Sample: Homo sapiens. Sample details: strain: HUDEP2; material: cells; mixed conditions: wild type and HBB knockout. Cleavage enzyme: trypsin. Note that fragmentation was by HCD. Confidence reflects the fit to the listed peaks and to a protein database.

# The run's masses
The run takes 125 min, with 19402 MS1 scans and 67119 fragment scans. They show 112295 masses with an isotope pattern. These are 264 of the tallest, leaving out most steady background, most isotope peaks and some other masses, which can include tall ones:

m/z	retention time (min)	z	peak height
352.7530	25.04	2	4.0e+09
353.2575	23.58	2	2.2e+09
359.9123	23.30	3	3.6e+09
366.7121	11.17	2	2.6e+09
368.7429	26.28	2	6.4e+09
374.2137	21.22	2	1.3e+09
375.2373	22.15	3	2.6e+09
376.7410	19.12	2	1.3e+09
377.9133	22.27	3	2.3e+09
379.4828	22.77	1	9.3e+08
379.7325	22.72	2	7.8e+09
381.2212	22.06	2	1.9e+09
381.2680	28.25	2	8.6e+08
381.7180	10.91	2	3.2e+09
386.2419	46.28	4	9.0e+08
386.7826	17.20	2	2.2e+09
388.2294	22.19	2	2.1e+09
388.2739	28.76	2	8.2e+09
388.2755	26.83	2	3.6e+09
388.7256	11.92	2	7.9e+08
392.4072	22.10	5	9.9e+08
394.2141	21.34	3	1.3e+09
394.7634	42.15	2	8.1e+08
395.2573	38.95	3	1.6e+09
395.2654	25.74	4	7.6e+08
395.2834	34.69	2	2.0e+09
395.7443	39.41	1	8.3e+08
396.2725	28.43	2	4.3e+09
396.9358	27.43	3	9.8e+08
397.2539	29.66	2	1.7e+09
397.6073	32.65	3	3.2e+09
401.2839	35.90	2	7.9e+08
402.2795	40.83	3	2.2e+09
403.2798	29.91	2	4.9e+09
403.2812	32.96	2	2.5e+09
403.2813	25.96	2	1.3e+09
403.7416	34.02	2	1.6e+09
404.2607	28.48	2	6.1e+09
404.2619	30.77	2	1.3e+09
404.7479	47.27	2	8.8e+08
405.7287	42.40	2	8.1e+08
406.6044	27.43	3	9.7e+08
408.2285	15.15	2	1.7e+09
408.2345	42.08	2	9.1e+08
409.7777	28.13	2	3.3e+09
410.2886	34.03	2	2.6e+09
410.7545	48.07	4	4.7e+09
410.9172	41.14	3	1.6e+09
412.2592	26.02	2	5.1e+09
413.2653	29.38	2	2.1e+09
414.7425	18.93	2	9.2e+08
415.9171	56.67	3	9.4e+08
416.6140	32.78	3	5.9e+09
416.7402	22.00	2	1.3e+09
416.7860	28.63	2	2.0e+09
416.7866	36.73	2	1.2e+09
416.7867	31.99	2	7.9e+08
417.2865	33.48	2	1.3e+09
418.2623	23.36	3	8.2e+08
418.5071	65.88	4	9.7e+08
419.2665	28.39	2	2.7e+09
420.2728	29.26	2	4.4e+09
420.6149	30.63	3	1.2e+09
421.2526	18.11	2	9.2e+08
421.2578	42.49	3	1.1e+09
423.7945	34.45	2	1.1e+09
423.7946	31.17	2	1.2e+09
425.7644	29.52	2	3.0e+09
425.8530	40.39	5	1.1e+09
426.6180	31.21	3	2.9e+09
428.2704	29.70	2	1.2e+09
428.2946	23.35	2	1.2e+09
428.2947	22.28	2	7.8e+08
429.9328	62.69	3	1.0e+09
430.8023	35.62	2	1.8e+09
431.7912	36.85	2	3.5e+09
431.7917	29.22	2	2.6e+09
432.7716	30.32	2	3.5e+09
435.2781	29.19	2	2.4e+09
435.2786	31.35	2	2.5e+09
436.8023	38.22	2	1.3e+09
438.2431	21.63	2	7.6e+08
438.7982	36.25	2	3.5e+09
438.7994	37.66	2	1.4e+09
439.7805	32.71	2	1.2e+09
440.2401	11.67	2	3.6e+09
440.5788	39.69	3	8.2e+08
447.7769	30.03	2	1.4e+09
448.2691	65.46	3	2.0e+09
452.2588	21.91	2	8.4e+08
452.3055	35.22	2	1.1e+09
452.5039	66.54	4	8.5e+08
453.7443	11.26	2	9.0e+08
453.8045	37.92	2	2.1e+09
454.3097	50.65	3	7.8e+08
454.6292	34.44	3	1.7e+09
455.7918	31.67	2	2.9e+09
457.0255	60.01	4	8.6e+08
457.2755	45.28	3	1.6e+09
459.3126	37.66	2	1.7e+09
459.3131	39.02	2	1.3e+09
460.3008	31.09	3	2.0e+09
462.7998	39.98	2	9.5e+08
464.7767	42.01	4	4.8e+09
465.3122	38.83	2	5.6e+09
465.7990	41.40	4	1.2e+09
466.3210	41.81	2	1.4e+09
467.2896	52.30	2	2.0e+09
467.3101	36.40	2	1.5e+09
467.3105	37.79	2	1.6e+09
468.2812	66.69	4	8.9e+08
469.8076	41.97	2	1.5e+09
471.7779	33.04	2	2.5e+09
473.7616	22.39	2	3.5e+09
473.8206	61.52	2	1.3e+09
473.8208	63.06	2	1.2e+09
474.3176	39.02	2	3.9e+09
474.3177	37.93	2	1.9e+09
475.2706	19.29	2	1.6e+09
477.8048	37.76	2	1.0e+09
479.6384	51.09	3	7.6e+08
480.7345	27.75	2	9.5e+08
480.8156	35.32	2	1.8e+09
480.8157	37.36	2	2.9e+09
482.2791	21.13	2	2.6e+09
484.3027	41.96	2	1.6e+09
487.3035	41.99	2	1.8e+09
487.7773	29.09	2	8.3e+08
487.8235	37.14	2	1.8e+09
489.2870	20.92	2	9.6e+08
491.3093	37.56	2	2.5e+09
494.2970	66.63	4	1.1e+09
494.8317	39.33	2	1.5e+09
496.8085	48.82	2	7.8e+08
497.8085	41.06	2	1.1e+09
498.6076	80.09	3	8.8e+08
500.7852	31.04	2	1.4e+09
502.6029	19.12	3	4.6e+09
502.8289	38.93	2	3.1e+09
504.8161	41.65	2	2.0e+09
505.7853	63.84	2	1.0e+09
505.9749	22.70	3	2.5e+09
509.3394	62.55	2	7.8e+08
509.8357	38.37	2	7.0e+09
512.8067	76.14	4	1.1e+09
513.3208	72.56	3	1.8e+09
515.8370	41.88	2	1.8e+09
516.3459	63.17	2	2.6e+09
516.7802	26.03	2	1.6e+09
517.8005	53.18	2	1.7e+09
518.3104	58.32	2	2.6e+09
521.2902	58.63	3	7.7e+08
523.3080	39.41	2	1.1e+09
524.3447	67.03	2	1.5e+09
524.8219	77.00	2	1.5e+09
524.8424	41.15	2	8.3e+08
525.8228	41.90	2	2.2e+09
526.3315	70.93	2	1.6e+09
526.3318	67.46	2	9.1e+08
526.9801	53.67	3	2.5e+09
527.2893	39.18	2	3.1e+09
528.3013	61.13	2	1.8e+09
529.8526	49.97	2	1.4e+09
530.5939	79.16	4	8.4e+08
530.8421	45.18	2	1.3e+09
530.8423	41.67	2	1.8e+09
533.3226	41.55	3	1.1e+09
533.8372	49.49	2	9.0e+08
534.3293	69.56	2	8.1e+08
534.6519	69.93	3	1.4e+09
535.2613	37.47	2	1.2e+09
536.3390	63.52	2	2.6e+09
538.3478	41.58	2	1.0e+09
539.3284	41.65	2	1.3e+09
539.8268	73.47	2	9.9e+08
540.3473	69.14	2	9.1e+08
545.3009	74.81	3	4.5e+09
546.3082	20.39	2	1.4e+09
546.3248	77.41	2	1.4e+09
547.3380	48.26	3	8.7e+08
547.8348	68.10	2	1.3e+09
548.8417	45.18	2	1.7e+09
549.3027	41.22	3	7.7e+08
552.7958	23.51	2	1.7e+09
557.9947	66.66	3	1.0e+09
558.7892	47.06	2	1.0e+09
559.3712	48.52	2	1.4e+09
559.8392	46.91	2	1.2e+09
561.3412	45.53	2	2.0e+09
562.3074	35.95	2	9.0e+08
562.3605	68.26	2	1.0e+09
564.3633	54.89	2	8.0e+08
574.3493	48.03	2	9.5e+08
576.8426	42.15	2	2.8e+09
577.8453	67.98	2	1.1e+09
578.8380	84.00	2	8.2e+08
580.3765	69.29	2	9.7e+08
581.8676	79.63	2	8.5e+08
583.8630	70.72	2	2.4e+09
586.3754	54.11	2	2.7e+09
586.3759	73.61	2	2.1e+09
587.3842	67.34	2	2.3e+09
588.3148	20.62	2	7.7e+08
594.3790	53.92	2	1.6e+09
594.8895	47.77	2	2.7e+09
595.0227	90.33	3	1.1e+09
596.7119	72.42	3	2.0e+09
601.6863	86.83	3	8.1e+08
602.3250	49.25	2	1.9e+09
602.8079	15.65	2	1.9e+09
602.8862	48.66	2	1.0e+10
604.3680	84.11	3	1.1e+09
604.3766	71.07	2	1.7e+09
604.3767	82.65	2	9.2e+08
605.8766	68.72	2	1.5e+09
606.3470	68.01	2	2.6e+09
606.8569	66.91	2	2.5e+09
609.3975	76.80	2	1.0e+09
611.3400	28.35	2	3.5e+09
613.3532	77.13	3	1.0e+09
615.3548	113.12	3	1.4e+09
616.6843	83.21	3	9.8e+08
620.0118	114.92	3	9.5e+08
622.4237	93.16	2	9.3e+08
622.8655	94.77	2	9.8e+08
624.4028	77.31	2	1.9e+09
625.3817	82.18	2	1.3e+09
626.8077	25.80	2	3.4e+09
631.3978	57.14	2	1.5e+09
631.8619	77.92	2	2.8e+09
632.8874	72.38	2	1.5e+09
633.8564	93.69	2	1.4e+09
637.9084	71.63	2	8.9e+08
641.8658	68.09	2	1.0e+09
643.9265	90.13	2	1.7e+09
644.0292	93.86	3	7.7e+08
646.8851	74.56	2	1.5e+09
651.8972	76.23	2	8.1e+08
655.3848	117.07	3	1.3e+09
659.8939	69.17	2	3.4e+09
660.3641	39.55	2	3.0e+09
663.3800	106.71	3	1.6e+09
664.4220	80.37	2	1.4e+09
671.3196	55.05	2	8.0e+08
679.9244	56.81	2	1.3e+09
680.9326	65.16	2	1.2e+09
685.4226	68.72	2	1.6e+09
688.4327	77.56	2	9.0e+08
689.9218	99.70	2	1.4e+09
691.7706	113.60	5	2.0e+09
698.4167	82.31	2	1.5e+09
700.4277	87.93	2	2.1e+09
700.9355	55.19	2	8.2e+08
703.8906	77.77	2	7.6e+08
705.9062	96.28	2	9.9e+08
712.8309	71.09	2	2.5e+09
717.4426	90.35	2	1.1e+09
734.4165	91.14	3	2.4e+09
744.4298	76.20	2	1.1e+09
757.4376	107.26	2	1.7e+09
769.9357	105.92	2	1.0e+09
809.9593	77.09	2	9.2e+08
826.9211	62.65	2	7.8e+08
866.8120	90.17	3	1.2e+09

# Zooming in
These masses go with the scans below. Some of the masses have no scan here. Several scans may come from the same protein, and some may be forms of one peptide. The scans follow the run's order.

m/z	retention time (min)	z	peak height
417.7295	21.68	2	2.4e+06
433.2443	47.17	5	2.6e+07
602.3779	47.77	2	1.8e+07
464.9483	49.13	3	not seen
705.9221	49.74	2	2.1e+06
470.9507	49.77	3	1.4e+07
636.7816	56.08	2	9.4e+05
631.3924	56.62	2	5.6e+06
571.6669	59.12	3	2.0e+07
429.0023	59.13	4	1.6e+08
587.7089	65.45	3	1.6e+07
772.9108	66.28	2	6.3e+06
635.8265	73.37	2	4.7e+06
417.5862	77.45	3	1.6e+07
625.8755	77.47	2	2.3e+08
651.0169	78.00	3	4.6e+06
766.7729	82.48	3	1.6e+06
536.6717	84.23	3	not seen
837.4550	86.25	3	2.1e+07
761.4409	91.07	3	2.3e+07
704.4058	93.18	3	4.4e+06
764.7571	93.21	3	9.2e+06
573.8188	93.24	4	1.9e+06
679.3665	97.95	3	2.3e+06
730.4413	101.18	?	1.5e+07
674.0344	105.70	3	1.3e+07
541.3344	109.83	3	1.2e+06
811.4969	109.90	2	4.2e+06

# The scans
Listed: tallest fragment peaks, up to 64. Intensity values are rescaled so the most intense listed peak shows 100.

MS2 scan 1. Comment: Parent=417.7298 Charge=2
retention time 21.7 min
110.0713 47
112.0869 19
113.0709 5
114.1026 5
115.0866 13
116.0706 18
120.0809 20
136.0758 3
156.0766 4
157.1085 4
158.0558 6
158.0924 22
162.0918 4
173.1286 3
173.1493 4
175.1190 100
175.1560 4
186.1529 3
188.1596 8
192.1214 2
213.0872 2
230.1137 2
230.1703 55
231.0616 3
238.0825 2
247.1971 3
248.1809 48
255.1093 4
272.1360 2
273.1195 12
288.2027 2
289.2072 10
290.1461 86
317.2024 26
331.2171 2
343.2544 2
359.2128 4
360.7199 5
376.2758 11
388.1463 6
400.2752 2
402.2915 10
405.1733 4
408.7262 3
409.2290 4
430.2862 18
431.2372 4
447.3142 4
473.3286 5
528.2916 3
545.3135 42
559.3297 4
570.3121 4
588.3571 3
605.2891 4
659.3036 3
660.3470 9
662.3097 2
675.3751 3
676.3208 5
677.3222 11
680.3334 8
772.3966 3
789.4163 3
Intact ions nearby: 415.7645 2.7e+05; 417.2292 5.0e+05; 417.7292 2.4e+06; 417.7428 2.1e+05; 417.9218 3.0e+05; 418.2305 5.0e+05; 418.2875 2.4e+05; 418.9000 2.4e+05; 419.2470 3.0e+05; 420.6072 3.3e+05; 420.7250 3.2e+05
Hits: not identified

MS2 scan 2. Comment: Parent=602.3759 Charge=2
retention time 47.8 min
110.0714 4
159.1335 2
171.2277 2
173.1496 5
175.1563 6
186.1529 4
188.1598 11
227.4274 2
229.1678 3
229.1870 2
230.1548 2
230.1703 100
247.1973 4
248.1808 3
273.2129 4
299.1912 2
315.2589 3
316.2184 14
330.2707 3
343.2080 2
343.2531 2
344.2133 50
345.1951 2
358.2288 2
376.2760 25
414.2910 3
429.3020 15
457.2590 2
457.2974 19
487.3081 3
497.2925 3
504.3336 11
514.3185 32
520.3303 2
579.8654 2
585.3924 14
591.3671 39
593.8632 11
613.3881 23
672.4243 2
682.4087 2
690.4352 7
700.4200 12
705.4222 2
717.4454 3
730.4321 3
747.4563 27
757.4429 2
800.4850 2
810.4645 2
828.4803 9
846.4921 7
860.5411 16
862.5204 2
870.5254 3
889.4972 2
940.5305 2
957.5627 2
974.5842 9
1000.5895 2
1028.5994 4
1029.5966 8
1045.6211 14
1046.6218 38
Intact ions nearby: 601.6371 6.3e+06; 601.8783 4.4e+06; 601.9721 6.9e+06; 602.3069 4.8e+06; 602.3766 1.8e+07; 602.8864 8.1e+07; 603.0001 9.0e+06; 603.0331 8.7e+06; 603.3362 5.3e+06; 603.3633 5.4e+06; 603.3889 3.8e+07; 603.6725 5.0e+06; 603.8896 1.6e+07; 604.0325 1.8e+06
Hits:
#1 (+229.16)-NLGVSQK(+229.16)	very strong, 99%
From: Oxysterol-binding protein-related protein 3 (OSBPL3, Q9H4L5)
Peak labels: 230.17 is whole tag, 316.22 is a1, 344.21 is b1, 376.28 is y1, 429.30 is a2, 457.30 is b2, 487.31 is y2-NH3, 497.29 is b3-NH3, 504.33 is y2, 514.32 is b3, 585.39 is a4, 591.37 is y3, 593.86 is precursor-NH3²⁺, 613.39 is b4, 672.42 is y4-H2O, 682.41 is b5-H2O, 690.44 is y4, 700.42 is b5, 730.43 is y5-NH3, 747.46 is y5, 800.49 is a6, 810.46 is b6-H2O, 828.48 is b6, 860.54 is y6

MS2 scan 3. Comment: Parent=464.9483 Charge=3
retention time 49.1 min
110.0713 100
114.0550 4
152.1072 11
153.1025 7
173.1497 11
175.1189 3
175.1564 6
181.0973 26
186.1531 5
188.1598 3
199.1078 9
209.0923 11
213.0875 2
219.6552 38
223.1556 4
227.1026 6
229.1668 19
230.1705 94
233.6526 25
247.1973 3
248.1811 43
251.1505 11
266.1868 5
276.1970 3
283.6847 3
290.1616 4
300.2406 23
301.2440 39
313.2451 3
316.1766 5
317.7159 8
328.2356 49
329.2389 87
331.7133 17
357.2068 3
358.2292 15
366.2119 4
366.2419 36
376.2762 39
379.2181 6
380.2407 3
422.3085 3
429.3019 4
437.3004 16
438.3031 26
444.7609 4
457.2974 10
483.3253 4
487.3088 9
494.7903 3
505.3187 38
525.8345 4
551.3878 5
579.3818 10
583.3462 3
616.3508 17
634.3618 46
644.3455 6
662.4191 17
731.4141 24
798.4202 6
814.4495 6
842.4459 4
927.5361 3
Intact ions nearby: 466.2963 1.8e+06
Hits:
#1 (+229.16)-VHLT(-18.01)PEEK(+229.16)	strong, 90%
From: Hemoglobin subunit beta (HBB, P68871) (or a close relative)
Peak labels: 110.07 is H immonium, 153.10 is internal-T(-18.01)P-CO, 181.10 is internal-T(-18.01)P, 199.11 is internal-PE-CO, 209.09 is internal-PE-H2O, 223.16 is internal-HL-CO, 227.10 is internal-PE, 230.17 is whole tag, 233.65 is b2²⁺, 251.15 is internal-HL, 301.24 is a1, 329.24 is b1, 331.71 is b4²⁺, 357.21 is y4-H2O²⁺, 366.21 is y4²⁺, 376.28 is y1, 380.24 is b5²⁺, 438.30 is a2, 444.76 is b6²⁺, 487.31 is y2-H2O, 505.32 is y2, 551.39 is a3, 579.38 is b3, 616.35 is y3-H2O, 634.36 is y3, 662.42 is b4, 731.41 is y4, 814.45 is y5, 927.54 is y6

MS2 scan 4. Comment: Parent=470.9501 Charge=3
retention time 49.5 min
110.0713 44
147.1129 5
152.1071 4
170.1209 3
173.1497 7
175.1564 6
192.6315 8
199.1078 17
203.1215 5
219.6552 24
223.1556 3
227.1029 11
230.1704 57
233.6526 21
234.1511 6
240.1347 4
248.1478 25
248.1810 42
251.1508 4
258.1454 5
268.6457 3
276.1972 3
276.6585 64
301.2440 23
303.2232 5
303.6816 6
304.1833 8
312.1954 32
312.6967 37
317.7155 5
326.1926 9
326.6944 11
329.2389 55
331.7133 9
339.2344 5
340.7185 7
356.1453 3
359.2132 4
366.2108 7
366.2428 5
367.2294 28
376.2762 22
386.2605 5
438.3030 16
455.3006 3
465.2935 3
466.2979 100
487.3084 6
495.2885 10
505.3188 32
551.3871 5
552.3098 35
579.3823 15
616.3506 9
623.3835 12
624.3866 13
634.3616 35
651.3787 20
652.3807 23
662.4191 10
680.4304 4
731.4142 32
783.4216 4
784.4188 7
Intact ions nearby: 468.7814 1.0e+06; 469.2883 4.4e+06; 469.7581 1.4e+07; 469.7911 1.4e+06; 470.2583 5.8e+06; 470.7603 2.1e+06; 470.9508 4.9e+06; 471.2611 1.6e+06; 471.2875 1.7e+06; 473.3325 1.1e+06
Relative to scan 3, this peptide measures about 18.01 Da heavier. The peaks in common include scan 3's b1, b2²⁺, b3, y1, y2, y3, y4 and y4²⁺. Shifted by that mass, divided by the ion's charge: scan 3's b4 to 680.43, b4²⁺ to 340.72.
Hits:
#1 (+229.16)-VHLTPEEK(+229.16)	very strong, 99%
From: Hemoglobin subunit beta (HBB, P68871) (or a close relative)
Peak labels: 110.07 is H immonium, 199.11 is internal-TP, 223.16 is internal-HL-CO, 227.10 is internal-PE, 230.17 is whole tag, 233.65 is b2²⁺, 251.15 is internal-HL, 301.24 is a1, 329.24 is b1, 331.71 is b4-H2O²⁺, 340.72 is b4²⁺, 356.15 is internal-PEE, 366.21 is y4²⁺, 376.28 is y1, 438.30 is a2, 466.30 is b2, 487.31 is y2-H2O, 505.32 is y2, 551.39 is a3, 579.38 is b3, 616.35 is y3-H2O, 634.36 is y3, 662.42 is b4-H2O, 680.43 is b4, 731.41 is y4

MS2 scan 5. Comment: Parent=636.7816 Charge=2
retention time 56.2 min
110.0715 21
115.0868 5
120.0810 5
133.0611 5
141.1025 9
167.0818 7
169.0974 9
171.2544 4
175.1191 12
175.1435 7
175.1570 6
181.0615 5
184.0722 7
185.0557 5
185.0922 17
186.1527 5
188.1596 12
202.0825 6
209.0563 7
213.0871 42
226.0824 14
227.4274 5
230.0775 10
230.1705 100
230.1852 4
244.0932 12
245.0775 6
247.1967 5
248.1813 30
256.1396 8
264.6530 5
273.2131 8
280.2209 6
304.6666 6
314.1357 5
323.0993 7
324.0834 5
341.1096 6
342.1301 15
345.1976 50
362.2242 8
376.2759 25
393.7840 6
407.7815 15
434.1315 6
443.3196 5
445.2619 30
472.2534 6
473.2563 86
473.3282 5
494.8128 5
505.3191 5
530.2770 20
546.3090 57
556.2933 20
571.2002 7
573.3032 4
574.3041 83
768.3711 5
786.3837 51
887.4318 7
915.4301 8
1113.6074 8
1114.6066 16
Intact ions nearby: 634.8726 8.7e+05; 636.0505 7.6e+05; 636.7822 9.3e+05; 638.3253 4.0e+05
Hits: unknown

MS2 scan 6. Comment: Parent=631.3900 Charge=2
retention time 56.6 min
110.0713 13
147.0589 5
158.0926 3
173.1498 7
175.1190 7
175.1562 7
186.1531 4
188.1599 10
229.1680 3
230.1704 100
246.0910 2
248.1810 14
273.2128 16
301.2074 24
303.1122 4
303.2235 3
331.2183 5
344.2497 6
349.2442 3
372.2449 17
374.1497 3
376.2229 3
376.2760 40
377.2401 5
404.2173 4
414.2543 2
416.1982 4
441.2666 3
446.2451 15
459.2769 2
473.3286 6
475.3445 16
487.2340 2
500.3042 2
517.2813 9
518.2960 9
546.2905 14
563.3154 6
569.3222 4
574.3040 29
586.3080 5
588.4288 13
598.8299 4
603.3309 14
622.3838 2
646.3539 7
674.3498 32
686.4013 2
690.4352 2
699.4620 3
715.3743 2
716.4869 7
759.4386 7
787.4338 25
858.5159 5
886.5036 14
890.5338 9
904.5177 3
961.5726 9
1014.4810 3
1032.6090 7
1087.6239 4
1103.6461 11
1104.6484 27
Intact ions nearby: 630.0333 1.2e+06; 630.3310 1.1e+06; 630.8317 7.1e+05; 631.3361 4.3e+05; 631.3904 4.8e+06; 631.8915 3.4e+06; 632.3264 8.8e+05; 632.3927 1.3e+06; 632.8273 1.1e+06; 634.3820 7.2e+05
Hits:
#1 [+229.1629]-AAC[+71.0371]QLVK[+229.1629]	strong, 90%
From: WD repeat-containing protein 37 (WDR37, Q9Y2I8)
Peak labels: 230.17 is whole tag, 273.21 is a1, 301.21 is b1, 344.25 is a2, 372.24 is b2, 374.15 is internal-AC[+71.0371]Q, 376.28 is y1, 416.20 is internal-C[+71.0371]QL, 475.34 is y2, 487.23 is internal-AC[+71.0371]QL, 518.30 is a3, 546.29 is b3, 588.43 is y3, 622.38 is precursor-H2O²⁺, 646.35 is a4, 674.35 is b4, 699.46 is y4-NH3, 716.49 is y4, 759.44 is a5, 787.43 is b5, 886.50 is b6, 890.53 is y5, 961.57 is y6

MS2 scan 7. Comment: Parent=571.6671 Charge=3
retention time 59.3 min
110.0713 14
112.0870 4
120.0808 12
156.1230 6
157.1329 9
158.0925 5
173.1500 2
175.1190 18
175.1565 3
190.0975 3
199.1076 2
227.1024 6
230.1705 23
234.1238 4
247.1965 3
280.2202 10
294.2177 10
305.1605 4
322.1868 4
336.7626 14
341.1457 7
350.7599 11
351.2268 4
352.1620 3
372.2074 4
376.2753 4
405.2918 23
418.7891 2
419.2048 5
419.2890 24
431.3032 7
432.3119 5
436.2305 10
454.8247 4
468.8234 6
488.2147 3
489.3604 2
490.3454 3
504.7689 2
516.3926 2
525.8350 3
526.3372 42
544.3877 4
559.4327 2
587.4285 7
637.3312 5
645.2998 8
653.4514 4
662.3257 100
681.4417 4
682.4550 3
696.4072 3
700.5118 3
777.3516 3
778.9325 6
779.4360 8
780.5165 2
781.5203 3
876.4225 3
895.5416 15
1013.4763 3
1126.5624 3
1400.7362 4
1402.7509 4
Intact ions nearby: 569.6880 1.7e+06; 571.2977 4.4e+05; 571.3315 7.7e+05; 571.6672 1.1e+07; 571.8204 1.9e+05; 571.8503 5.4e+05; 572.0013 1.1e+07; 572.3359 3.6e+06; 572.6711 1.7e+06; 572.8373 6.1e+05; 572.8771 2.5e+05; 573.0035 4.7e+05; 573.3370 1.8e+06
Hits:
#1 (+229.16)-K(+229.16)LHVDPENFR	very strong, 99%
From: Hemoglobin subunit beta (HBB, P68871) (or a close relative)
Peak labels: 110.07 is H immonium, 112.09 is R-NH3 immonium, 120.08 is F immonium, 158.09 is y1-NH3, 175.12 is y1, 199.11 is internal-PE-CO, 227.10 is internal-PE, 230.17 is whole tag, 294.22 is b1²⁺, 305.16 is y2-NH3, 322.19 is y2, 341.15 is internal-PEN, 350.76 is b2²⁺, 352.16 is internal-HVD, 419.20 is y3-NH3, 419.29 is b3²⁺, 436.23 is y3, 468.82 is b4²⁺, 488.21 is internal-PENF, 526.34 is b5²⁺, 559.43 is a1, 587.43 is b1, 645.30 is y5-NH3, 662.33 is y5, 696.41 is b8²⁺, 700.51 is b2, 777.35 is y6, 876.42 is y7, 1013.48 is y8, 1126.56 is y9

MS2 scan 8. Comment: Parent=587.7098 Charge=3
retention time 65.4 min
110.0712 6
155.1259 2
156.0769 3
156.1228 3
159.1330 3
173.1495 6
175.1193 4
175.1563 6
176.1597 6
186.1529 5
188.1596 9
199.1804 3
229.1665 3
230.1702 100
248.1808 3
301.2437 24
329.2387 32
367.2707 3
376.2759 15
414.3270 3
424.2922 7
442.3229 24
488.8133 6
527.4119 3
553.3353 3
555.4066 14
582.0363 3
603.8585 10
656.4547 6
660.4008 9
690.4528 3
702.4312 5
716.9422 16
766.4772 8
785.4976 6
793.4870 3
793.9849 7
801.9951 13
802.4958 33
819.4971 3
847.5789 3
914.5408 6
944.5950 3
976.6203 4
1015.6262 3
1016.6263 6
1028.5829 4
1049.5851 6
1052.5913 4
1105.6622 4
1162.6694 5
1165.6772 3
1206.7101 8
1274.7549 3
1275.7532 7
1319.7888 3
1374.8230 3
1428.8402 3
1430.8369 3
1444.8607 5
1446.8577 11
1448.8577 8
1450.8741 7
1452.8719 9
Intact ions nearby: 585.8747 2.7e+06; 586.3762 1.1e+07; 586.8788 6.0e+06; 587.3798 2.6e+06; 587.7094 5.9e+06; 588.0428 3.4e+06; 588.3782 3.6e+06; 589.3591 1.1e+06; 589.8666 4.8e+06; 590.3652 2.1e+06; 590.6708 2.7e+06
Hits:
#1 (+229.16)-VLLTEENK(+229.16)K(+229.16)	very strong, 99%
From: Serine/threonine-protein kinase MRCK alpha (CDC42BPA, Q5VT25)
Peak labels: 230.17 is whole tag, 301.24 is a1, 329.24 is b1, 367.27 is y2²⁺, 376.28 is y1, 414.33 is a2, 424.29 is y3²⁺, 442.32 is b2, 488.81 is y4²⁺, 527.41 is a3, 553.34 is y5²⁺, 555.41 is b3, 582.04 is precursor-NH3³⁺, 603.86 is y6²⁺, 656.45 is b4, 660.40 is y7²⁺, 716.94 is y8²⁺, 785.50 is b5, 847.58 is y3, 914.54 is b6, 976.62 is y4, 1028.58 is b7, 1105.66 is y5, 1206.71 is y6, 1319.79 is y7

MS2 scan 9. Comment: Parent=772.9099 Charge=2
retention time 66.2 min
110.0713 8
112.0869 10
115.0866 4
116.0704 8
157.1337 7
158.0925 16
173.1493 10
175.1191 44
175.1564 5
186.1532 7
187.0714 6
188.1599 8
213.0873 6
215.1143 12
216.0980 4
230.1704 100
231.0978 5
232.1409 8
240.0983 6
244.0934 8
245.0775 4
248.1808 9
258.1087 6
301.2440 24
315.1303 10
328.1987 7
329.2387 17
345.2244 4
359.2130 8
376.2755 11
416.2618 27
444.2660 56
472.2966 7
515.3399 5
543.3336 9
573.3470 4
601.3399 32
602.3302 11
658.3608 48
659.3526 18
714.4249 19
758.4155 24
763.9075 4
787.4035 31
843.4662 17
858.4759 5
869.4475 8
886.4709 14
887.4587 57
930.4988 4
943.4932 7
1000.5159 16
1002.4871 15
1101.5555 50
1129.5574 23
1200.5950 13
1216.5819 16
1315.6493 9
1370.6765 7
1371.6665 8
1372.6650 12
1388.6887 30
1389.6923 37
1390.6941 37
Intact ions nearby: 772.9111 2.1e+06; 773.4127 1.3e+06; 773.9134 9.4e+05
Hits:
#1 (+229.16)-VN(+0.98)VDEVGGEALGR	very strong, 99%
From: Hemoglobin subunit beta (HBB, P68871) (or a close relative)
Peak labels: 112.09 is R-NH3 immonium, 158.09 is y1-NH3, 175.12 is y1, 187.07 is internal-GE, 215.11 is y2-NH3, 230.17 is whole tag, 232.14 is y2, 240.10 is internal-GEA-H2O, 244.09 is internal-GGE, 245.08 is internal-DE, 258.11 is internal-GEA, 301.24 is a1, 315.13 is internal-GGEA, 328.20 is y3-NH3, 329.24 is b1, 345.22 is y3, 416.26 is y4, 444.27 is b2, 515.34 is a3, 543.33 is b3, 602.33 is y6, 658.36 is b4, 659.35 is y7, 758.42 is y8, 763.91 is precursor-H2O²⁺, 787.40 is b5, 858.48 is a6, 869.45 is b6-NH3, 886.47 is b6, 887.46 is y9, 943.49 is b7, 1000.52 is b8, 1002.49 is y10, 1101.56 is y11, 1129.56 is b9, 1200.60 is b10, 1216.58 is y12

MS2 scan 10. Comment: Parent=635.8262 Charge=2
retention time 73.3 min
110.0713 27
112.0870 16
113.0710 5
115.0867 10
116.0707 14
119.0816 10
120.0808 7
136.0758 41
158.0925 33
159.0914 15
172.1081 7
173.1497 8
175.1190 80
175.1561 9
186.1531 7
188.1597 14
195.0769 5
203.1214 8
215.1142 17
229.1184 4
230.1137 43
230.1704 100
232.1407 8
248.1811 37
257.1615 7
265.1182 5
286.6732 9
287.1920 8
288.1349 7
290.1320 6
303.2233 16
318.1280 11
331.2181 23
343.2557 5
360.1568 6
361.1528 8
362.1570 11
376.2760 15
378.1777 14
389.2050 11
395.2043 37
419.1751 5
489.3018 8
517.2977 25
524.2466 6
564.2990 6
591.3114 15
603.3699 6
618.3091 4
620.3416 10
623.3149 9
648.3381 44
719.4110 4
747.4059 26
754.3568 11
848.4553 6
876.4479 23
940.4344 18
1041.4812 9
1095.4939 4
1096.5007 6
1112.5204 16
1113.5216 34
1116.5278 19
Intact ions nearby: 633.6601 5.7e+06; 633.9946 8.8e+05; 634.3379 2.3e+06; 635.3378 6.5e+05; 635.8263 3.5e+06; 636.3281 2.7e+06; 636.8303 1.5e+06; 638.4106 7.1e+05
Hits:
#1 (+229.16)-TWMVEYGR	very strong, 99%
From: Sigma non-opioid intracellular receptor 1 (SIGMAR1, Q99720)
Peak labels: 112.09 is R-NH3 immonium, 136.08 is Y immonium, 158.09 is y1-NH3, 159.09 is W immonium, 175.12 is y1, 215.11 is y2-NH3, 229.12 is internal-VE, 230.17 is whole tag, 232.14 is y2, 290.13 is internal-WM-CO, 303.22 is a1, 318.13 is internal-WM, 331.22 is b1, 360.16 is internal-MVE, 378.18 is y3-NH3, 395.20 is y3, 489.30 is a2, 517.30 is b2, 524.25 is y4, 620.34 is a3, 623.31 is y5, 648.34 is b3, 719.41 is a4, 747.41 is b4, 754.36 is y6, 848.46 is a5, 876.45 is b5, 940.43 is y7

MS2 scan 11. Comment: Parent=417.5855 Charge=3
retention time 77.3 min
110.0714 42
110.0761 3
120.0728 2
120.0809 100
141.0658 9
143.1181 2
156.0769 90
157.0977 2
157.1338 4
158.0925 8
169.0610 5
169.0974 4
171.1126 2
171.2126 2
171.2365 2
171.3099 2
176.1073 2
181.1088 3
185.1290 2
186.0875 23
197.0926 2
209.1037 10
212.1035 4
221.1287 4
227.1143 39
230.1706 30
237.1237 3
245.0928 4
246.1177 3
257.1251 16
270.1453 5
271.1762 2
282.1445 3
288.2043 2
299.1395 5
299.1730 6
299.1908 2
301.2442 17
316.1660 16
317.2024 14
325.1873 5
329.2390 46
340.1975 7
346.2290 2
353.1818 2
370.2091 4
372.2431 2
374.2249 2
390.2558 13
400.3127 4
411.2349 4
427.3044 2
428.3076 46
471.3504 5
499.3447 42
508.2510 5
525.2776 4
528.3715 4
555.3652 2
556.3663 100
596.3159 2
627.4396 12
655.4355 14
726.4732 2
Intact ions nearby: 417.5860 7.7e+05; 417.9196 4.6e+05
Hits:
#1 (+229.16)-VVAGVANALAH	very strong, 99%
From: Hemoglobin subunit beta (HBB, P68871) (or a close relative)
Peak labels: 110.07 is H immonium, 143.12 is internal-VA-CO, 156.08 is y1, 157.10 is internal-GV, 157.13 is internal-AL-CO, 158.09 is internal-AN-CO, 171.11 is internal-VA, 185.13 is internal-AL, 186.09 is internal-AN, 209.10 is y2-H2O, 227.11 is y2, 230.17 is whole tag, 257.13 is internal-ANA, 299.17 is internal-NAL, 301.24 is a1, 329.24 is b1, 340.20 is y3, 370.21 is internal-ANAL, 400.31 is a2, 411.23 is y4, 428.31 is b2, 471.35 is a3, 499.34 is b3, 508.25 is y5-NH3, 525.28 is y5, 528.37 is a4, 556.37 is b4, 596.32 is y6, 627.44 is a5, 655.44 is b5, 726.47 is b6

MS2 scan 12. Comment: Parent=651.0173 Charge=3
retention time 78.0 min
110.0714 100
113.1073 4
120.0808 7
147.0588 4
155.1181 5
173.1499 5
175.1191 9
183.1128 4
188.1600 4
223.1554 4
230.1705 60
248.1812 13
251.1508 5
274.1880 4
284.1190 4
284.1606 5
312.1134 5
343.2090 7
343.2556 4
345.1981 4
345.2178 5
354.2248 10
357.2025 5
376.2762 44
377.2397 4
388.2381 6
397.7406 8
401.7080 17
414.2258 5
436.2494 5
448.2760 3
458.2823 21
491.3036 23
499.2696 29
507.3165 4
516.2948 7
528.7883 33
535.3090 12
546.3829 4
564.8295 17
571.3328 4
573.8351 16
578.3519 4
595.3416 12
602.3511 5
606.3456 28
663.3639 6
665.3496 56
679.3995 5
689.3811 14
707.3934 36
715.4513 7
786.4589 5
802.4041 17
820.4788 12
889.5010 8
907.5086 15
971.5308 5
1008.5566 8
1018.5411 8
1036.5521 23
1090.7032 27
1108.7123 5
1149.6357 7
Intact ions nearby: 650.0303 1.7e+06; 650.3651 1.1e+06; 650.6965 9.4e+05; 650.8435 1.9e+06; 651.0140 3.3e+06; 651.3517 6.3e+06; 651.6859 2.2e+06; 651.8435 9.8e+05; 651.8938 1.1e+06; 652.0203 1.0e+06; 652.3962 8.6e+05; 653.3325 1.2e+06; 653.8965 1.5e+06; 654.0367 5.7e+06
Hits:
#1 [+229.1629]-GTFATLSELHC[+71.0371]DK[+229.1629]	strong, 90%
From: Hemoglobin subunit beta (HBB, P68871) (or a close relative)
Peak labels: 110.07 is H immonium, 120.08 is F immonium, 223.16 is internal-LH-CO, 230.17 is whole tag, 251.15 is internal-LH, 284.12 is internal-HC[+71.0371]-CO, 312.11 is internal-HC[+71.0371], 376.28 is y1, 388.24 is b2, 401.71 is y4²⁺, 491.30 is y2, 507.32 is a3, 535.31 is b3, 578.35 is a4, 606.35 is b4, 665.35 is y3, 679.40 is a5, 689.38 is b5-H2O, 707.39 is b5, 802.40 is y4, 820.48 is b6, 889.50 is b7-H2O, 907.51 is b7, 1008.56 is a8, 1018.54 is b8-H2O, 1036.55 is b8, 1149.64 is b9

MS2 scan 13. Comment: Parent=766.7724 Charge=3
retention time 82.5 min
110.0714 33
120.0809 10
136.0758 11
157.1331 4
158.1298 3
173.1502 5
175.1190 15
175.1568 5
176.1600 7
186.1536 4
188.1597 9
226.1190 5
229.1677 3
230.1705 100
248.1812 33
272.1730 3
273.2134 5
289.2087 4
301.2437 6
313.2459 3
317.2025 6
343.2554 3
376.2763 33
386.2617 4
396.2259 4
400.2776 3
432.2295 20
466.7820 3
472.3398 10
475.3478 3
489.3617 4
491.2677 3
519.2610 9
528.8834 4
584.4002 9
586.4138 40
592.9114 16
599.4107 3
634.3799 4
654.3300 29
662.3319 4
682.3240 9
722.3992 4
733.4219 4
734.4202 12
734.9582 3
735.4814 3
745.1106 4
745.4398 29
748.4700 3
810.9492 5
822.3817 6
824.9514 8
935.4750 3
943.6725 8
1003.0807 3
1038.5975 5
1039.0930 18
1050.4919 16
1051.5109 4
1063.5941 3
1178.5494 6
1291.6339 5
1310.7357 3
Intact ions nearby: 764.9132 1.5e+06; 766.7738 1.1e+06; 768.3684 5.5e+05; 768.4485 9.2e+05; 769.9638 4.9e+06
Hits:
#1 (+229.16)-SDSYM(+15.99)GLDQIK(+229.16)PLK(+229.16)	very strong, 99%
From: Translocation protein SEC63 homolog (SEC63, Q9UGP8)
Peak labels: 136.08 is Y immonium, 230.17 is whole tag, 289.21 is a1, 317.20 is b1, 376.28 is y1, 432.23 is b2, 472.34 is y4²⁺, 489.36 is y2, 491.27 is a3, 519.26 is b3, 528.88 is y5²⁺, 584.40 is y6-NH3²⁺, 586.41 is y3, 592.91 is y6²⁺, 599.41 is internal-QIK(+229.16), 654.33 is a4, 682.32 is b4, 735.48 is y9²⁺, 745.44 is precursor-CH4SO³⁺, 822.38 is b6-CH4SO, 935.48 is b7-CH4SO, 943.67 is y4, 1050.49 is b8-CH4SO, 1178.55 is b9-CH4SO, 1291.63 is b10-CH4SO

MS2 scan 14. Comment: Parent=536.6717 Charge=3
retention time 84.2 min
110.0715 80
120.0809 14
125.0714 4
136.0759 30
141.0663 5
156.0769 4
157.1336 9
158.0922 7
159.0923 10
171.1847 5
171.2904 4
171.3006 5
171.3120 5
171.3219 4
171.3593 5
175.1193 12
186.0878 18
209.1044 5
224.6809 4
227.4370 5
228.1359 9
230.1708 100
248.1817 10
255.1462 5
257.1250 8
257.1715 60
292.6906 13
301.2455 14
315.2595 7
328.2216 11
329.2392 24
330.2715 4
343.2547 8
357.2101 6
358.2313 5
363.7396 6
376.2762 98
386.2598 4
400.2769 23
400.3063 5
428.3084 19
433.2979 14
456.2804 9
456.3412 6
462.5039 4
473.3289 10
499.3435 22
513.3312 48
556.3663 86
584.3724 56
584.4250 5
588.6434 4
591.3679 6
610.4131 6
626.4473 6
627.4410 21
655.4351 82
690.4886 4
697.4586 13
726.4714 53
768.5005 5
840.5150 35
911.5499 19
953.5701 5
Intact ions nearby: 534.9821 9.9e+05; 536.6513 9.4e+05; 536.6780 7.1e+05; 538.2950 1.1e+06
Relative to scan 11, this peptide measures about 357.26 Da heavier. The peaks in common include scan 11's b1, b2, b3, b4, b5 and b6. Moved by the same mass: that scan's y1 to 513.33 (y2 here), y2 to 584.37 (y3 here), y3 to 697.46 (y4 here), y4 to 768.50 (y5 here), y6 to 953.57 (y7 here).
Hits:
#1 (+229.16)-VVAGVANALAHK(+229.16)	very strong, 99%
From: Hemoglobin subunit beta (HBB, P68871) (or a close relative)
Peak labels: 110.07 is H immonium, 158.09 is internal-AN-CO, 186.09 is internal-AN, 209.10 is internal-AH, 228.14 is internal-VAG, 230.17 is whole tag, 257.13 is internal-ANA, 257.17 is y2²⁺, 292.69 is y3²⁺, 301.25 is a1, 329.24 is b1, 376.28 is y1, 428.31 is b2, 499.34 is b3, 513.33 is y2, 556.37 is b4, 584.37 is y3, 627.44 is a5, 655.44 is b5, 697.46 is y4, 726.47 is b6, 768.50 is y5, 840.52 is b7, 911.55 is b8, 953.57 is y7

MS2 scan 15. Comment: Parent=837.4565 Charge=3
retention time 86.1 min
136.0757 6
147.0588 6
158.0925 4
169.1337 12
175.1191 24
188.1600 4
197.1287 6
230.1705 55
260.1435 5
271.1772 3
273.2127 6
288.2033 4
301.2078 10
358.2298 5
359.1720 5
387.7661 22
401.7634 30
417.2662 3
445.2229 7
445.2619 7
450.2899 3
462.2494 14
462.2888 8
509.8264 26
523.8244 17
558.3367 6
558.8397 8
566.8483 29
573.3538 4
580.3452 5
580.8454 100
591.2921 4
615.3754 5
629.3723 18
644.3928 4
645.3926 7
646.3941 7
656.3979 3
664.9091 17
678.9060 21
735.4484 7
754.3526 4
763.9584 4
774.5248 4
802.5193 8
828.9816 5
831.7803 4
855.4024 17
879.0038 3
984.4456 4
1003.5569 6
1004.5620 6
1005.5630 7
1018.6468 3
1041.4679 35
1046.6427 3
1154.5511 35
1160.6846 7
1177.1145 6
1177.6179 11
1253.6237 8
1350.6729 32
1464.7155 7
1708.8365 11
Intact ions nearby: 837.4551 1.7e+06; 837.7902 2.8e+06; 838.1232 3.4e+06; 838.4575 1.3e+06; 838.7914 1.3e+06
Hits:
#1 [+229.1629]-AGSK[+229.1629]PFNPVLGETYEC[+71.0371]IR	strong, 90%
From: Oxysterol-binding protein-related protein 3 (OSBPL3, Q9H4L5) (or a close relative)
Peak labels: 136.08 is Y immonium, 158.09 is y1-NH3, 169.13 is internal-PV-CO, 175.12 is y1, 197.13 is internal-PV, 230.17 is whole tag, 271.18 is y2-NH3, 273.21 is a1, 288.20 is y2, 301.21 is b1, 358.23 is b2, 359.17 is internal-PFN, 401.76 is b4²⁺, 417.27 is a3, 445.22 is y3-NH3, 445.26 is b3, 450.29 is b5²⁺, 462.25 is y3, 523.82 is b6²⁺, 580.85 is b7²⁺, 591.29 is y4, 629.37 is b8²⁺, 678.91 is b9²⁺, 735.45 is b10²⁺, 754.35 is y5, 763.96 is b11²⁺, 774.52 is a4, 802.52 is b4, 831.78 is precursor-NH3³⁺, 855.40 is y6, 879.00 is b13²⁺, 984.45 is y7, 1018.65 is a6, 1041.47 is y8, 1046.64 is b6, 1154.55 is y9, 1160.68 is b7, 1253.62 is y10, 1350.67 is y11, 1464.72 is y12, 1708.84 is y14

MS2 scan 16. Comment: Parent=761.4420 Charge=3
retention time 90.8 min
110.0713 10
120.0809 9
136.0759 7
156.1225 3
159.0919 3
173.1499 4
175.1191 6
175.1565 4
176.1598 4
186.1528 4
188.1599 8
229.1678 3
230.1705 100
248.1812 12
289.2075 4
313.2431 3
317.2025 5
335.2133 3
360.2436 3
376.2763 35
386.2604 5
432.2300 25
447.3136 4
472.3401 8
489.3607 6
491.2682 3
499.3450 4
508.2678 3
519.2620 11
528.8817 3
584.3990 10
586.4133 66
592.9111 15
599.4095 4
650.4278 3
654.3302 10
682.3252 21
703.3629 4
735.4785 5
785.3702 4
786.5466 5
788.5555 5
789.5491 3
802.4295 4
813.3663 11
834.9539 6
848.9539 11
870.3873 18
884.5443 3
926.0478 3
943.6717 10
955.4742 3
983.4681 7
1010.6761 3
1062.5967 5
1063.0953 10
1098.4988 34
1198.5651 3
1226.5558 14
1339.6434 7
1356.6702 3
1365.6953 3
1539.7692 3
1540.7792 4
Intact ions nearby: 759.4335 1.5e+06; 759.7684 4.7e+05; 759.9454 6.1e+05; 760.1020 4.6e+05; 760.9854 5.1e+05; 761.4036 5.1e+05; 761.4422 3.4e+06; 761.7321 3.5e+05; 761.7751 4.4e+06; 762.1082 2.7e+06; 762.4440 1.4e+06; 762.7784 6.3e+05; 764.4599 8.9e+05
Relative to scan 13, this peptide measures about 15.99 Da lighter. Recurring here: scan 13's y1, y2, y3, y4, y4²⁺, y5²⁺, y6²⁺ and y9²⁺.
Hits:
#1 (+229.16)-SDSYMGLDQIK(+229.16)PLK(+229.16)	very strong, 99%
From: Translocation protein SEC63 homolog (SEC63, Q9UGP8)
Peak labels: 136.08 is Y immonium, 230.17 is whole tag, 289.21 is a1, 317.20 is b1, 376.28 is y1, 432.23 is b2, 472.34 is y4²⁺, 489.36 is y2, 491.27 is a3, 519.26 is b3, 528.88 is y5²⁺, 584.40 is y6-NH3²⁺, 586.41 is y3, 592.91 is y6²⁺, 599.41 is internal-QIK(+229.16), 650.43 is y7²⁺, 654.33 is a4, 682.33 is b4, 735.48 is y9²⁺, 785.37 is a5, 813.37 is b5, 848.95 is b11²⁺, 870.39 is b6, 926.05 is y12²⁺, 943.67 is y4, 955.47 is a7, 983.47 is b7, 1098.50 is b8, 1198.57 is a9, 1226.56 is b9, 1339.64 is b10

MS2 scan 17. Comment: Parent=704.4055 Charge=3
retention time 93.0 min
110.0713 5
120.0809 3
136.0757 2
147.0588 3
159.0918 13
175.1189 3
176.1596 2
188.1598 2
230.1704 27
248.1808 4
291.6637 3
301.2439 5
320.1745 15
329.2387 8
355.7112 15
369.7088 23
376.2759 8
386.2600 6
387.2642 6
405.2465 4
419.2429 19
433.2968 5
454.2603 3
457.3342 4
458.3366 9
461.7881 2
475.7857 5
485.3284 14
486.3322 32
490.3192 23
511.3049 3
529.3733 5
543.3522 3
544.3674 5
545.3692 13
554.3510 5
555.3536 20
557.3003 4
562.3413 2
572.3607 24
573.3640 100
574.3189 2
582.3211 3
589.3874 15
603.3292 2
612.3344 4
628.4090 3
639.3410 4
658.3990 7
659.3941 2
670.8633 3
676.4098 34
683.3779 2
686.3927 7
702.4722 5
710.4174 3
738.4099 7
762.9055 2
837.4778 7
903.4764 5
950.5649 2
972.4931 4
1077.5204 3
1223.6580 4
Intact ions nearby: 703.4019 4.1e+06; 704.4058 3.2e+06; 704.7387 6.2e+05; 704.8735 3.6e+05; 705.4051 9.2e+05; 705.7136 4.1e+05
Hits:
#1 (+229.16)-SHQGVVIASDWLVGGK(+229.16)	very strong, 99%
From: WD repeat-containing protein 37 (WDR37, Q9Y2I8)
Peak labels: 110.07 is H immonium, 159.09 is W immonium, 230.17 is whole tag, 291.66 is b3²⁺, 320.17 is b4²⁺, 369.71 is b5²⁺, 376.28 is y1, 419.24 is b6²⁺, 433.30 is y2, 454.26 is b2, 475.79 is b7²⁺, 490.32 is y3, 511.30 is b8²⁺, 572.36 is y4-NH3, 582.32 is b3, 589.39 is y4, 603.33 is b10-H2O²⁺, 612.33 is b10²⁺, 639.34 is b4, 702.47 is y5, 710.42 is a5, 738.41 is b5, 837.48 is b6, 950.56 is b7, 1223.66 is b10

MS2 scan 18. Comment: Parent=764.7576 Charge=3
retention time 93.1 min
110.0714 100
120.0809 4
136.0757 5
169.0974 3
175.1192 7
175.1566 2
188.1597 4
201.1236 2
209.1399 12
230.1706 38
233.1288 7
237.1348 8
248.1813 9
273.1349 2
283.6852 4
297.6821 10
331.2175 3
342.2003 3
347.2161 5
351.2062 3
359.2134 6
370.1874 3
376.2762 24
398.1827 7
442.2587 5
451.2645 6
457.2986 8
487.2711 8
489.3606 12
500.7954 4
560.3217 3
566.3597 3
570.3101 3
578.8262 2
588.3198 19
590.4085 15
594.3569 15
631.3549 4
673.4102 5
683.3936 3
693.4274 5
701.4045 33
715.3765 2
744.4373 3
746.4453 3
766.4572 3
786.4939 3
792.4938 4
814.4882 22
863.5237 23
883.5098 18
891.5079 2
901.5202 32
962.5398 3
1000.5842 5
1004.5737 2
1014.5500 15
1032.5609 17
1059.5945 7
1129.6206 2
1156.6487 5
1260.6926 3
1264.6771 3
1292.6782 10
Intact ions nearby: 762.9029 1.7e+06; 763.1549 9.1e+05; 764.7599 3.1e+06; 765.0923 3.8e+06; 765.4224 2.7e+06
Hits:
#1 [+229.1629]-EQTLISMPYHVC[+71.0371]TLK[+229.1629]	strong, 90%
From: Translocation protein SEC63 homolog (SEC63, Q9UGP8)
Peak labels: 110.07 is H immonium, 136.08 is Y immonium, 201.12 is internal-IS, 209.14 is internal-HV-CO, 230.17 is whole tag, 237.13 is internal-HV, 331.22 is a1, 359.21 is b1, 376.28 is y1, 398.18 is internal-PYH, 487.27 is b2, 489.36 is y2, 500.80 is y6²⁺, 560.32 is a3, 570.31 is b3-H2O, 588.32 is b3, 590.41 is y3, 673.41 is a4, 683.39 is b4-H2O, 701.40 is b4, 715.38 is b10²⁺, 746.45 is y4-H2O, 786.49 is a5, 814.49 is b5, 863.52 is y5, 883.51 is b6-H2O, 901.52 is b6, 1000.58 is y6, 1014.55 is b7-H2O, 1032.56 is b7, 1129.62 is b8, 1260.69 is y8, 1264.68 is a9, 1292.68 is b9

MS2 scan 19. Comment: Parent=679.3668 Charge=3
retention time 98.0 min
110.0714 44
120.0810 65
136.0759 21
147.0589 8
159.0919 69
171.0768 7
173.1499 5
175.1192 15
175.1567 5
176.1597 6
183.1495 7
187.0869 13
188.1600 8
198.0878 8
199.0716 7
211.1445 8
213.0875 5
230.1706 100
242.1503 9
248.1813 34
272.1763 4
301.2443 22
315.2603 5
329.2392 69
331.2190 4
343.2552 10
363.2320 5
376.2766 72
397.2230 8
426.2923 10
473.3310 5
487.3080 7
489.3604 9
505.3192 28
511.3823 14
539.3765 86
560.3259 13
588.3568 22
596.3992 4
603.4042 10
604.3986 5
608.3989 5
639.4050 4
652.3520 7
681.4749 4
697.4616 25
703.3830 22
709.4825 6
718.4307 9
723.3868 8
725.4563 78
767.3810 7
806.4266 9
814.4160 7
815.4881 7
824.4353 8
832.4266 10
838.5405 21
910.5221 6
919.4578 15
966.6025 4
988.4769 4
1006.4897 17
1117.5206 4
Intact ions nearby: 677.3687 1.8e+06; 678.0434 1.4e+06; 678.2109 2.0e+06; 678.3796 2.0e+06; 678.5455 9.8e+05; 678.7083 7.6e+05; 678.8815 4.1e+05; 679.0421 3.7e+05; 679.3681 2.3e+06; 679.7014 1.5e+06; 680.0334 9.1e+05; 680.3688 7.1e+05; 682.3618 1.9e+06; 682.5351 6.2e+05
Hits:
#1 (+229.16)-VPLWLQSSEDM(+15.99)EK(+229.16)	very strong, 99%
From: Oxysterol-binding protein-related protein 3 (OSBPL3, Q9H4L5)
Peak labels: 159.09 is W immonium, 183.15 is internal-PL-CO, 211.14 is internal-PL, 230.17 is whole tag, 242.15 is internal-LQ, 301.24 is a1, 329.24 is b1, 376.28 is y1, 397.22 is internal-PLW, 426.29 is b2, 487.31 is y2-H2O, 505.32 is y2, 511.38 is a3, 539.38 is b3, 588.36 is y3-CH4SO, 652.35 is y3, 697.46 is a4, 703.38 is y4-CH4SO, 725.46 is b4, 767.38 is y4, 832.43 is y5-CH4SO, 838.54 is b5, 919.46 is y6-CH4SO, 966.60 is b6, 1006.49 is y7-CH4SO

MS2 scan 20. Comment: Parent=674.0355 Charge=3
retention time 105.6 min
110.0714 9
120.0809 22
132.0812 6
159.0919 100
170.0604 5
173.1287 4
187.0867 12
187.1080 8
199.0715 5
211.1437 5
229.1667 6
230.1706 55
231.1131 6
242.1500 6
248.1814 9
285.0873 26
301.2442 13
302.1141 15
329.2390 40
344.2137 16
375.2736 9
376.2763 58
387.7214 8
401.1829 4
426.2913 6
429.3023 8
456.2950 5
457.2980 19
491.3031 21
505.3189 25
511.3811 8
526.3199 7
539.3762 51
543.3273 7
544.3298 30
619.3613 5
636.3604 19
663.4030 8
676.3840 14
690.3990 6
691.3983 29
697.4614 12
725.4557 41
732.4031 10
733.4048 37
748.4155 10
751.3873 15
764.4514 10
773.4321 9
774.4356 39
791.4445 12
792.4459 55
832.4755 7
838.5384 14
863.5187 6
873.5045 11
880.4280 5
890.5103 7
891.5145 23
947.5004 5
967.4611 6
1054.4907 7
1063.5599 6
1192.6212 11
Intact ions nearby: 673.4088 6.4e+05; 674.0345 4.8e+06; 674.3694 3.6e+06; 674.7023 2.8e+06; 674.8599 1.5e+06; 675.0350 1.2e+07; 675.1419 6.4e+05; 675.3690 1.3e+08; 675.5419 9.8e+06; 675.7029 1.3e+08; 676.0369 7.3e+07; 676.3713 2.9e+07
Compared with scan 19, this peptide measures about 15.99 Da lighter. Recurring here: scan 19's b1, b2, b3, b4, b5, y1 and y2. Shifted by that mass: scan 19's y3 to 636.36, y4 to 751.39.
Hits:
#1 (+229.16)-VPLWLQSSEDMEK(+229.16)	very strong, 99%
From: Oxysterol-binding protein-related protein 3 (OSBPL3, Q9H4L5)
Peak labels: 159.09 is W immonium, 230.17 is whole tag, 301.24 is a1, 329.24 is b1, 376.28 is y1, 426.29 is b2, 505.32 is y2, 511.38 is a3, 539.38 is b3, 636.36 is y3, 697.46 is a4, 725.46 is b4, 751.39 is y4, 838.54 is b5, 880.43 is y5, 967.46 is y6, 1054.49 is y7

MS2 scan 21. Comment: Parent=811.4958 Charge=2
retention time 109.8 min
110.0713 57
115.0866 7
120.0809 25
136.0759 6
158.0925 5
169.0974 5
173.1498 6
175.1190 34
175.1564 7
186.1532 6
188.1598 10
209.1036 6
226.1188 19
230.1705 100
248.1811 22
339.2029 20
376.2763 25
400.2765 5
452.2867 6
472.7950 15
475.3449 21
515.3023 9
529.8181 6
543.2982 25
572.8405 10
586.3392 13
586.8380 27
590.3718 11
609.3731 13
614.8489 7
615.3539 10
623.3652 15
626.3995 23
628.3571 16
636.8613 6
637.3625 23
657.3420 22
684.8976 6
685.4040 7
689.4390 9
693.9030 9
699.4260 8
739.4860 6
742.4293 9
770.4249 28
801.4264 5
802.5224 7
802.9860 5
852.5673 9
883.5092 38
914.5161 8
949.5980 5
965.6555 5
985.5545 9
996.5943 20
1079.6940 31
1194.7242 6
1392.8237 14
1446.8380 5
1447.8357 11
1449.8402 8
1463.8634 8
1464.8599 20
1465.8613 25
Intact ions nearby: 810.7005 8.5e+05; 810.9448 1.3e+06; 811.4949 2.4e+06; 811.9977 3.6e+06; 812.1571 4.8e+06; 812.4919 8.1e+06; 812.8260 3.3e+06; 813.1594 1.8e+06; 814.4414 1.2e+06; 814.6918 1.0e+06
Hits:
#1 (+229.16)-PTDNILIPQLIR	very strong, 99%
From: Translocation protein SEC63 homolog (SEC63, Q9UGP8)
Peak labels: 158.09 is y1-NH3, 175.12 is y1, 230.17 is whole tag, 339.20 is internal-IPQ, 400.28 is a2, 452.29 is internal-LIPQ, 515.30 is a3, 543.30 is b3, 609.37 is y5-NH3, 626.40 is y5, 657.34 is b4, 739.49 is y6, 742.43 is a5, 770.42 is b5, 802.99 is precursor-NH3²⁺, 852.57 is y7, 883.51 is b6, 965.66 is y8, 996.59 is b7, 1079.69 is y9, 1194.72 is y10

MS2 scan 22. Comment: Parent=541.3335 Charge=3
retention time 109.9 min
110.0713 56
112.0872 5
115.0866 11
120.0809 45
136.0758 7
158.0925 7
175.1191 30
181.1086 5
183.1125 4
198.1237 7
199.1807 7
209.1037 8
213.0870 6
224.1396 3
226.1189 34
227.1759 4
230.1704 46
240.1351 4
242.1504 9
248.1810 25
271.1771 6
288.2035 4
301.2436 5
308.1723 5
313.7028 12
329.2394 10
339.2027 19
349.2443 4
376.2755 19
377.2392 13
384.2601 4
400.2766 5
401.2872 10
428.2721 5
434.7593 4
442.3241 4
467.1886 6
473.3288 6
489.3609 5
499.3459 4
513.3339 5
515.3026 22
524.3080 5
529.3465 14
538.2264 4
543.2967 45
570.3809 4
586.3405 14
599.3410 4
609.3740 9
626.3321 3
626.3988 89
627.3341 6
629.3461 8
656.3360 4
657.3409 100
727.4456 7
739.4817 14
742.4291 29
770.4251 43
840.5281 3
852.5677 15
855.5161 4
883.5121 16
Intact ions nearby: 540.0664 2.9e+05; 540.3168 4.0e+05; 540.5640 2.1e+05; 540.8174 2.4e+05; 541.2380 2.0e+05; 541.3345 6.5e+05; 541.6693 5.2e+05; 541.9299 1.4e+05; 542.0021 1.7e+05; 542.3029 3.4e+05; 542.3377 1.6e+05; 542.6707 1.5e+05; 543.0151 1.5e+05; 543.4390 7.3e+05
Same neutral mass as scan 21, in a different charge state and at about the same time. Recurring here: scan 21's b3, b4, b5, b6, y1, y5, y6 and y7.
Hits:
#1 (+229.16)-PTDNILIPQLIR	very strong, 99%
From: Translocation protein SEC63 homolog (SEC63, Q9UGP8)
Peak labels: 112.09 is R-NH3 immonium, 158.09 is y1-NH3, 175.12 is y1, 198.12 is internal-PQ-CO, 199.18 is internal-IL-CO, 226.12 is internal-PQ, 227.18 is internal-IL, 230.17 is whole tag, 242.15 is internal-QL, 271.18 is y2-NH3, 288.20 is y2, 313.70 is y5²⁺, 339.20 is internal-IPQ, 384.26 is y3-NH3, 400.28 is a2, 401.29 is y3, 428.27 is b2, 515.30 is a3, 529.35 is y4, 543.30 is b3, 609.37 is y5-NH3, 626.40 is y5, 629.35 is a4, 657.34 is b4, 739.48 is y6, 742.43 is a5, 770.43 is b5, 852.57 is y7, 855.52 is a6, 883.51 is b6

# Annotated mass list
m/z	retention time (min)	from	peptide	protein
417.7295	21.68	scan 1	unknown	-
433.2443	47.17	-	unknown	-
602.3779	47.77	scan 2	(+229.16)-NLGVSQK(+229.16)	OSBPL3
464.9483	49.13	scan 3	(+229.16)-VHLT(-18.01)PEEK(+229.16)	HBB (or a close relative)
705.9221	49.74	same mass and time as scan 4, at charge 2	(+229.16)-VHLTPEEK(+229.16)	HBB (or a close relative)
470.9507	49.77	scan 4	(+229.16)-VHLTPEEK(+229.16)	HBB (or a close relative)
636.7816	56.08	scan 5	unknown	-
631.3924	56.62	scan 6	[+229.1629]-AAC[+71.0371]QLVK[+229.1629]	WDR37
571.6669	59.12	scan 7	(+229.16)-K(+229.16)LHVDPENFR	HBB (or a close relative)
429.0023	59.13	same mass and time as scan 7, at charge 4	(+229.16)-K(+229.16)LHVDPENFR	HBB (or a close relative)
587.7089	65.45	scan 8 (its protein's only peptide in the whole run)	(+229.16)-VLLTEENK(+229.16)K(+229.16)	CDC42BPA (rests on one peptide)
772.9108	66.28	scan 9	(+229.16)-VN(+0.98)VDEVGGEALGR	HBB (or a close relative)
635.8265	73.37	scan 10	(+229.16)-TWMVEYGR	SIGMAR1
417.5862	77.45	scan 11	(+229.16)-VVAGVANALAH	HBB (or a close relative)
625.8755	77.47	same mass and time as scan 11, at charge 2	(+229.16)-VVAGVANALAH	HBB (or a close relative)
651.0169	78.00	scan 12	[+229.1629]-GTFATLSELHC[+71.0371]DK[+229.1629]	HBB (or a close relative)
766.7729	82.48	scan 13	(+229.16)-SDSYM(+15.99)GLDQIK(+229.16)PLK(+229.16)	SEC63
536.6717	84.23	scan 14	(+229.16)-VVAGVANALAHK(+229.16)	HBB (or a close relative)
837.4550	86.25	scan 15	[+229.1629]-AGSK[+229.1629]PFNPVLGETYEC[+71.0371]IR	OSBPL3 (or a close relative)
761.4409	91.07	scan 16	(+229.16)-SDSYMGLDQIK(+229.16)PLK(+229.16)	SEC63
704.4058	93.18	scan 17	(+229.16)-SHQGVVIASDWLVGGK(+229.16)	WDR37
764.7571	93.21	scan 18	[+229.1629]-EQTLISMPYHVC[+71.0371]TLK[+229.1629]	SEC63
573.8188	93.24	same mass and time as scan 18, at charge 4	[+229.1629]-EQTLISMPYHVC[+71.0371]TLK[+229.1629]	SEC63
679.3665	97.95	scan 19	(+229.16)-VPLWLQSSEDM(+15.99)EK(+229.16)	OSBPL3
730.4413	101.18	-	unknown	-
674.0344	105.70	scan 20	(+229.16)-VPLWLQSSEDMEK(+229.16)	OSBPL3
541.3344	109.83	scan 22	(+229.16)-PTDNILIPQLIR	SEC63
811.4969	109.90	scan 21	(+229.16)-PTDNILIPQLIR	SEC63

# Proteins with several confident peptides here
- Scans 2, 15, 19 and 20: 3 peptides of Oxysterol-binding protein-related protein 3 (OSBPL3, Q9H4L5). These scans cover residues 7-13, 209-221 and 600-617 of its 887 residues. 1 of the peptides could also come from a close relative.
- Scans 3, 4, 7, 9, 11, 12 and 14: 6 peptides of Hemoglobin subunit beta (HBB, P68871). These scans cover residues 2-9, 19-31, 84-105 and 134-145 of its 147 residues. 4 of the peptides could also come from a close relative.
- Scans 6 and 17: 2 peptides of WD repeat-containing protein 37 (WDR37, Q9Y2I8). These scans cover residues 144-150 and 279-294 of its 494 residues.
- Scans 13, 16, 18, 21 and 22: 3 peptides of Translocation protein SEC63 homolog (SEC63, Q9UGP8). These scans cover residues 268-279, 660-674 and 700-713 of its 760 residues.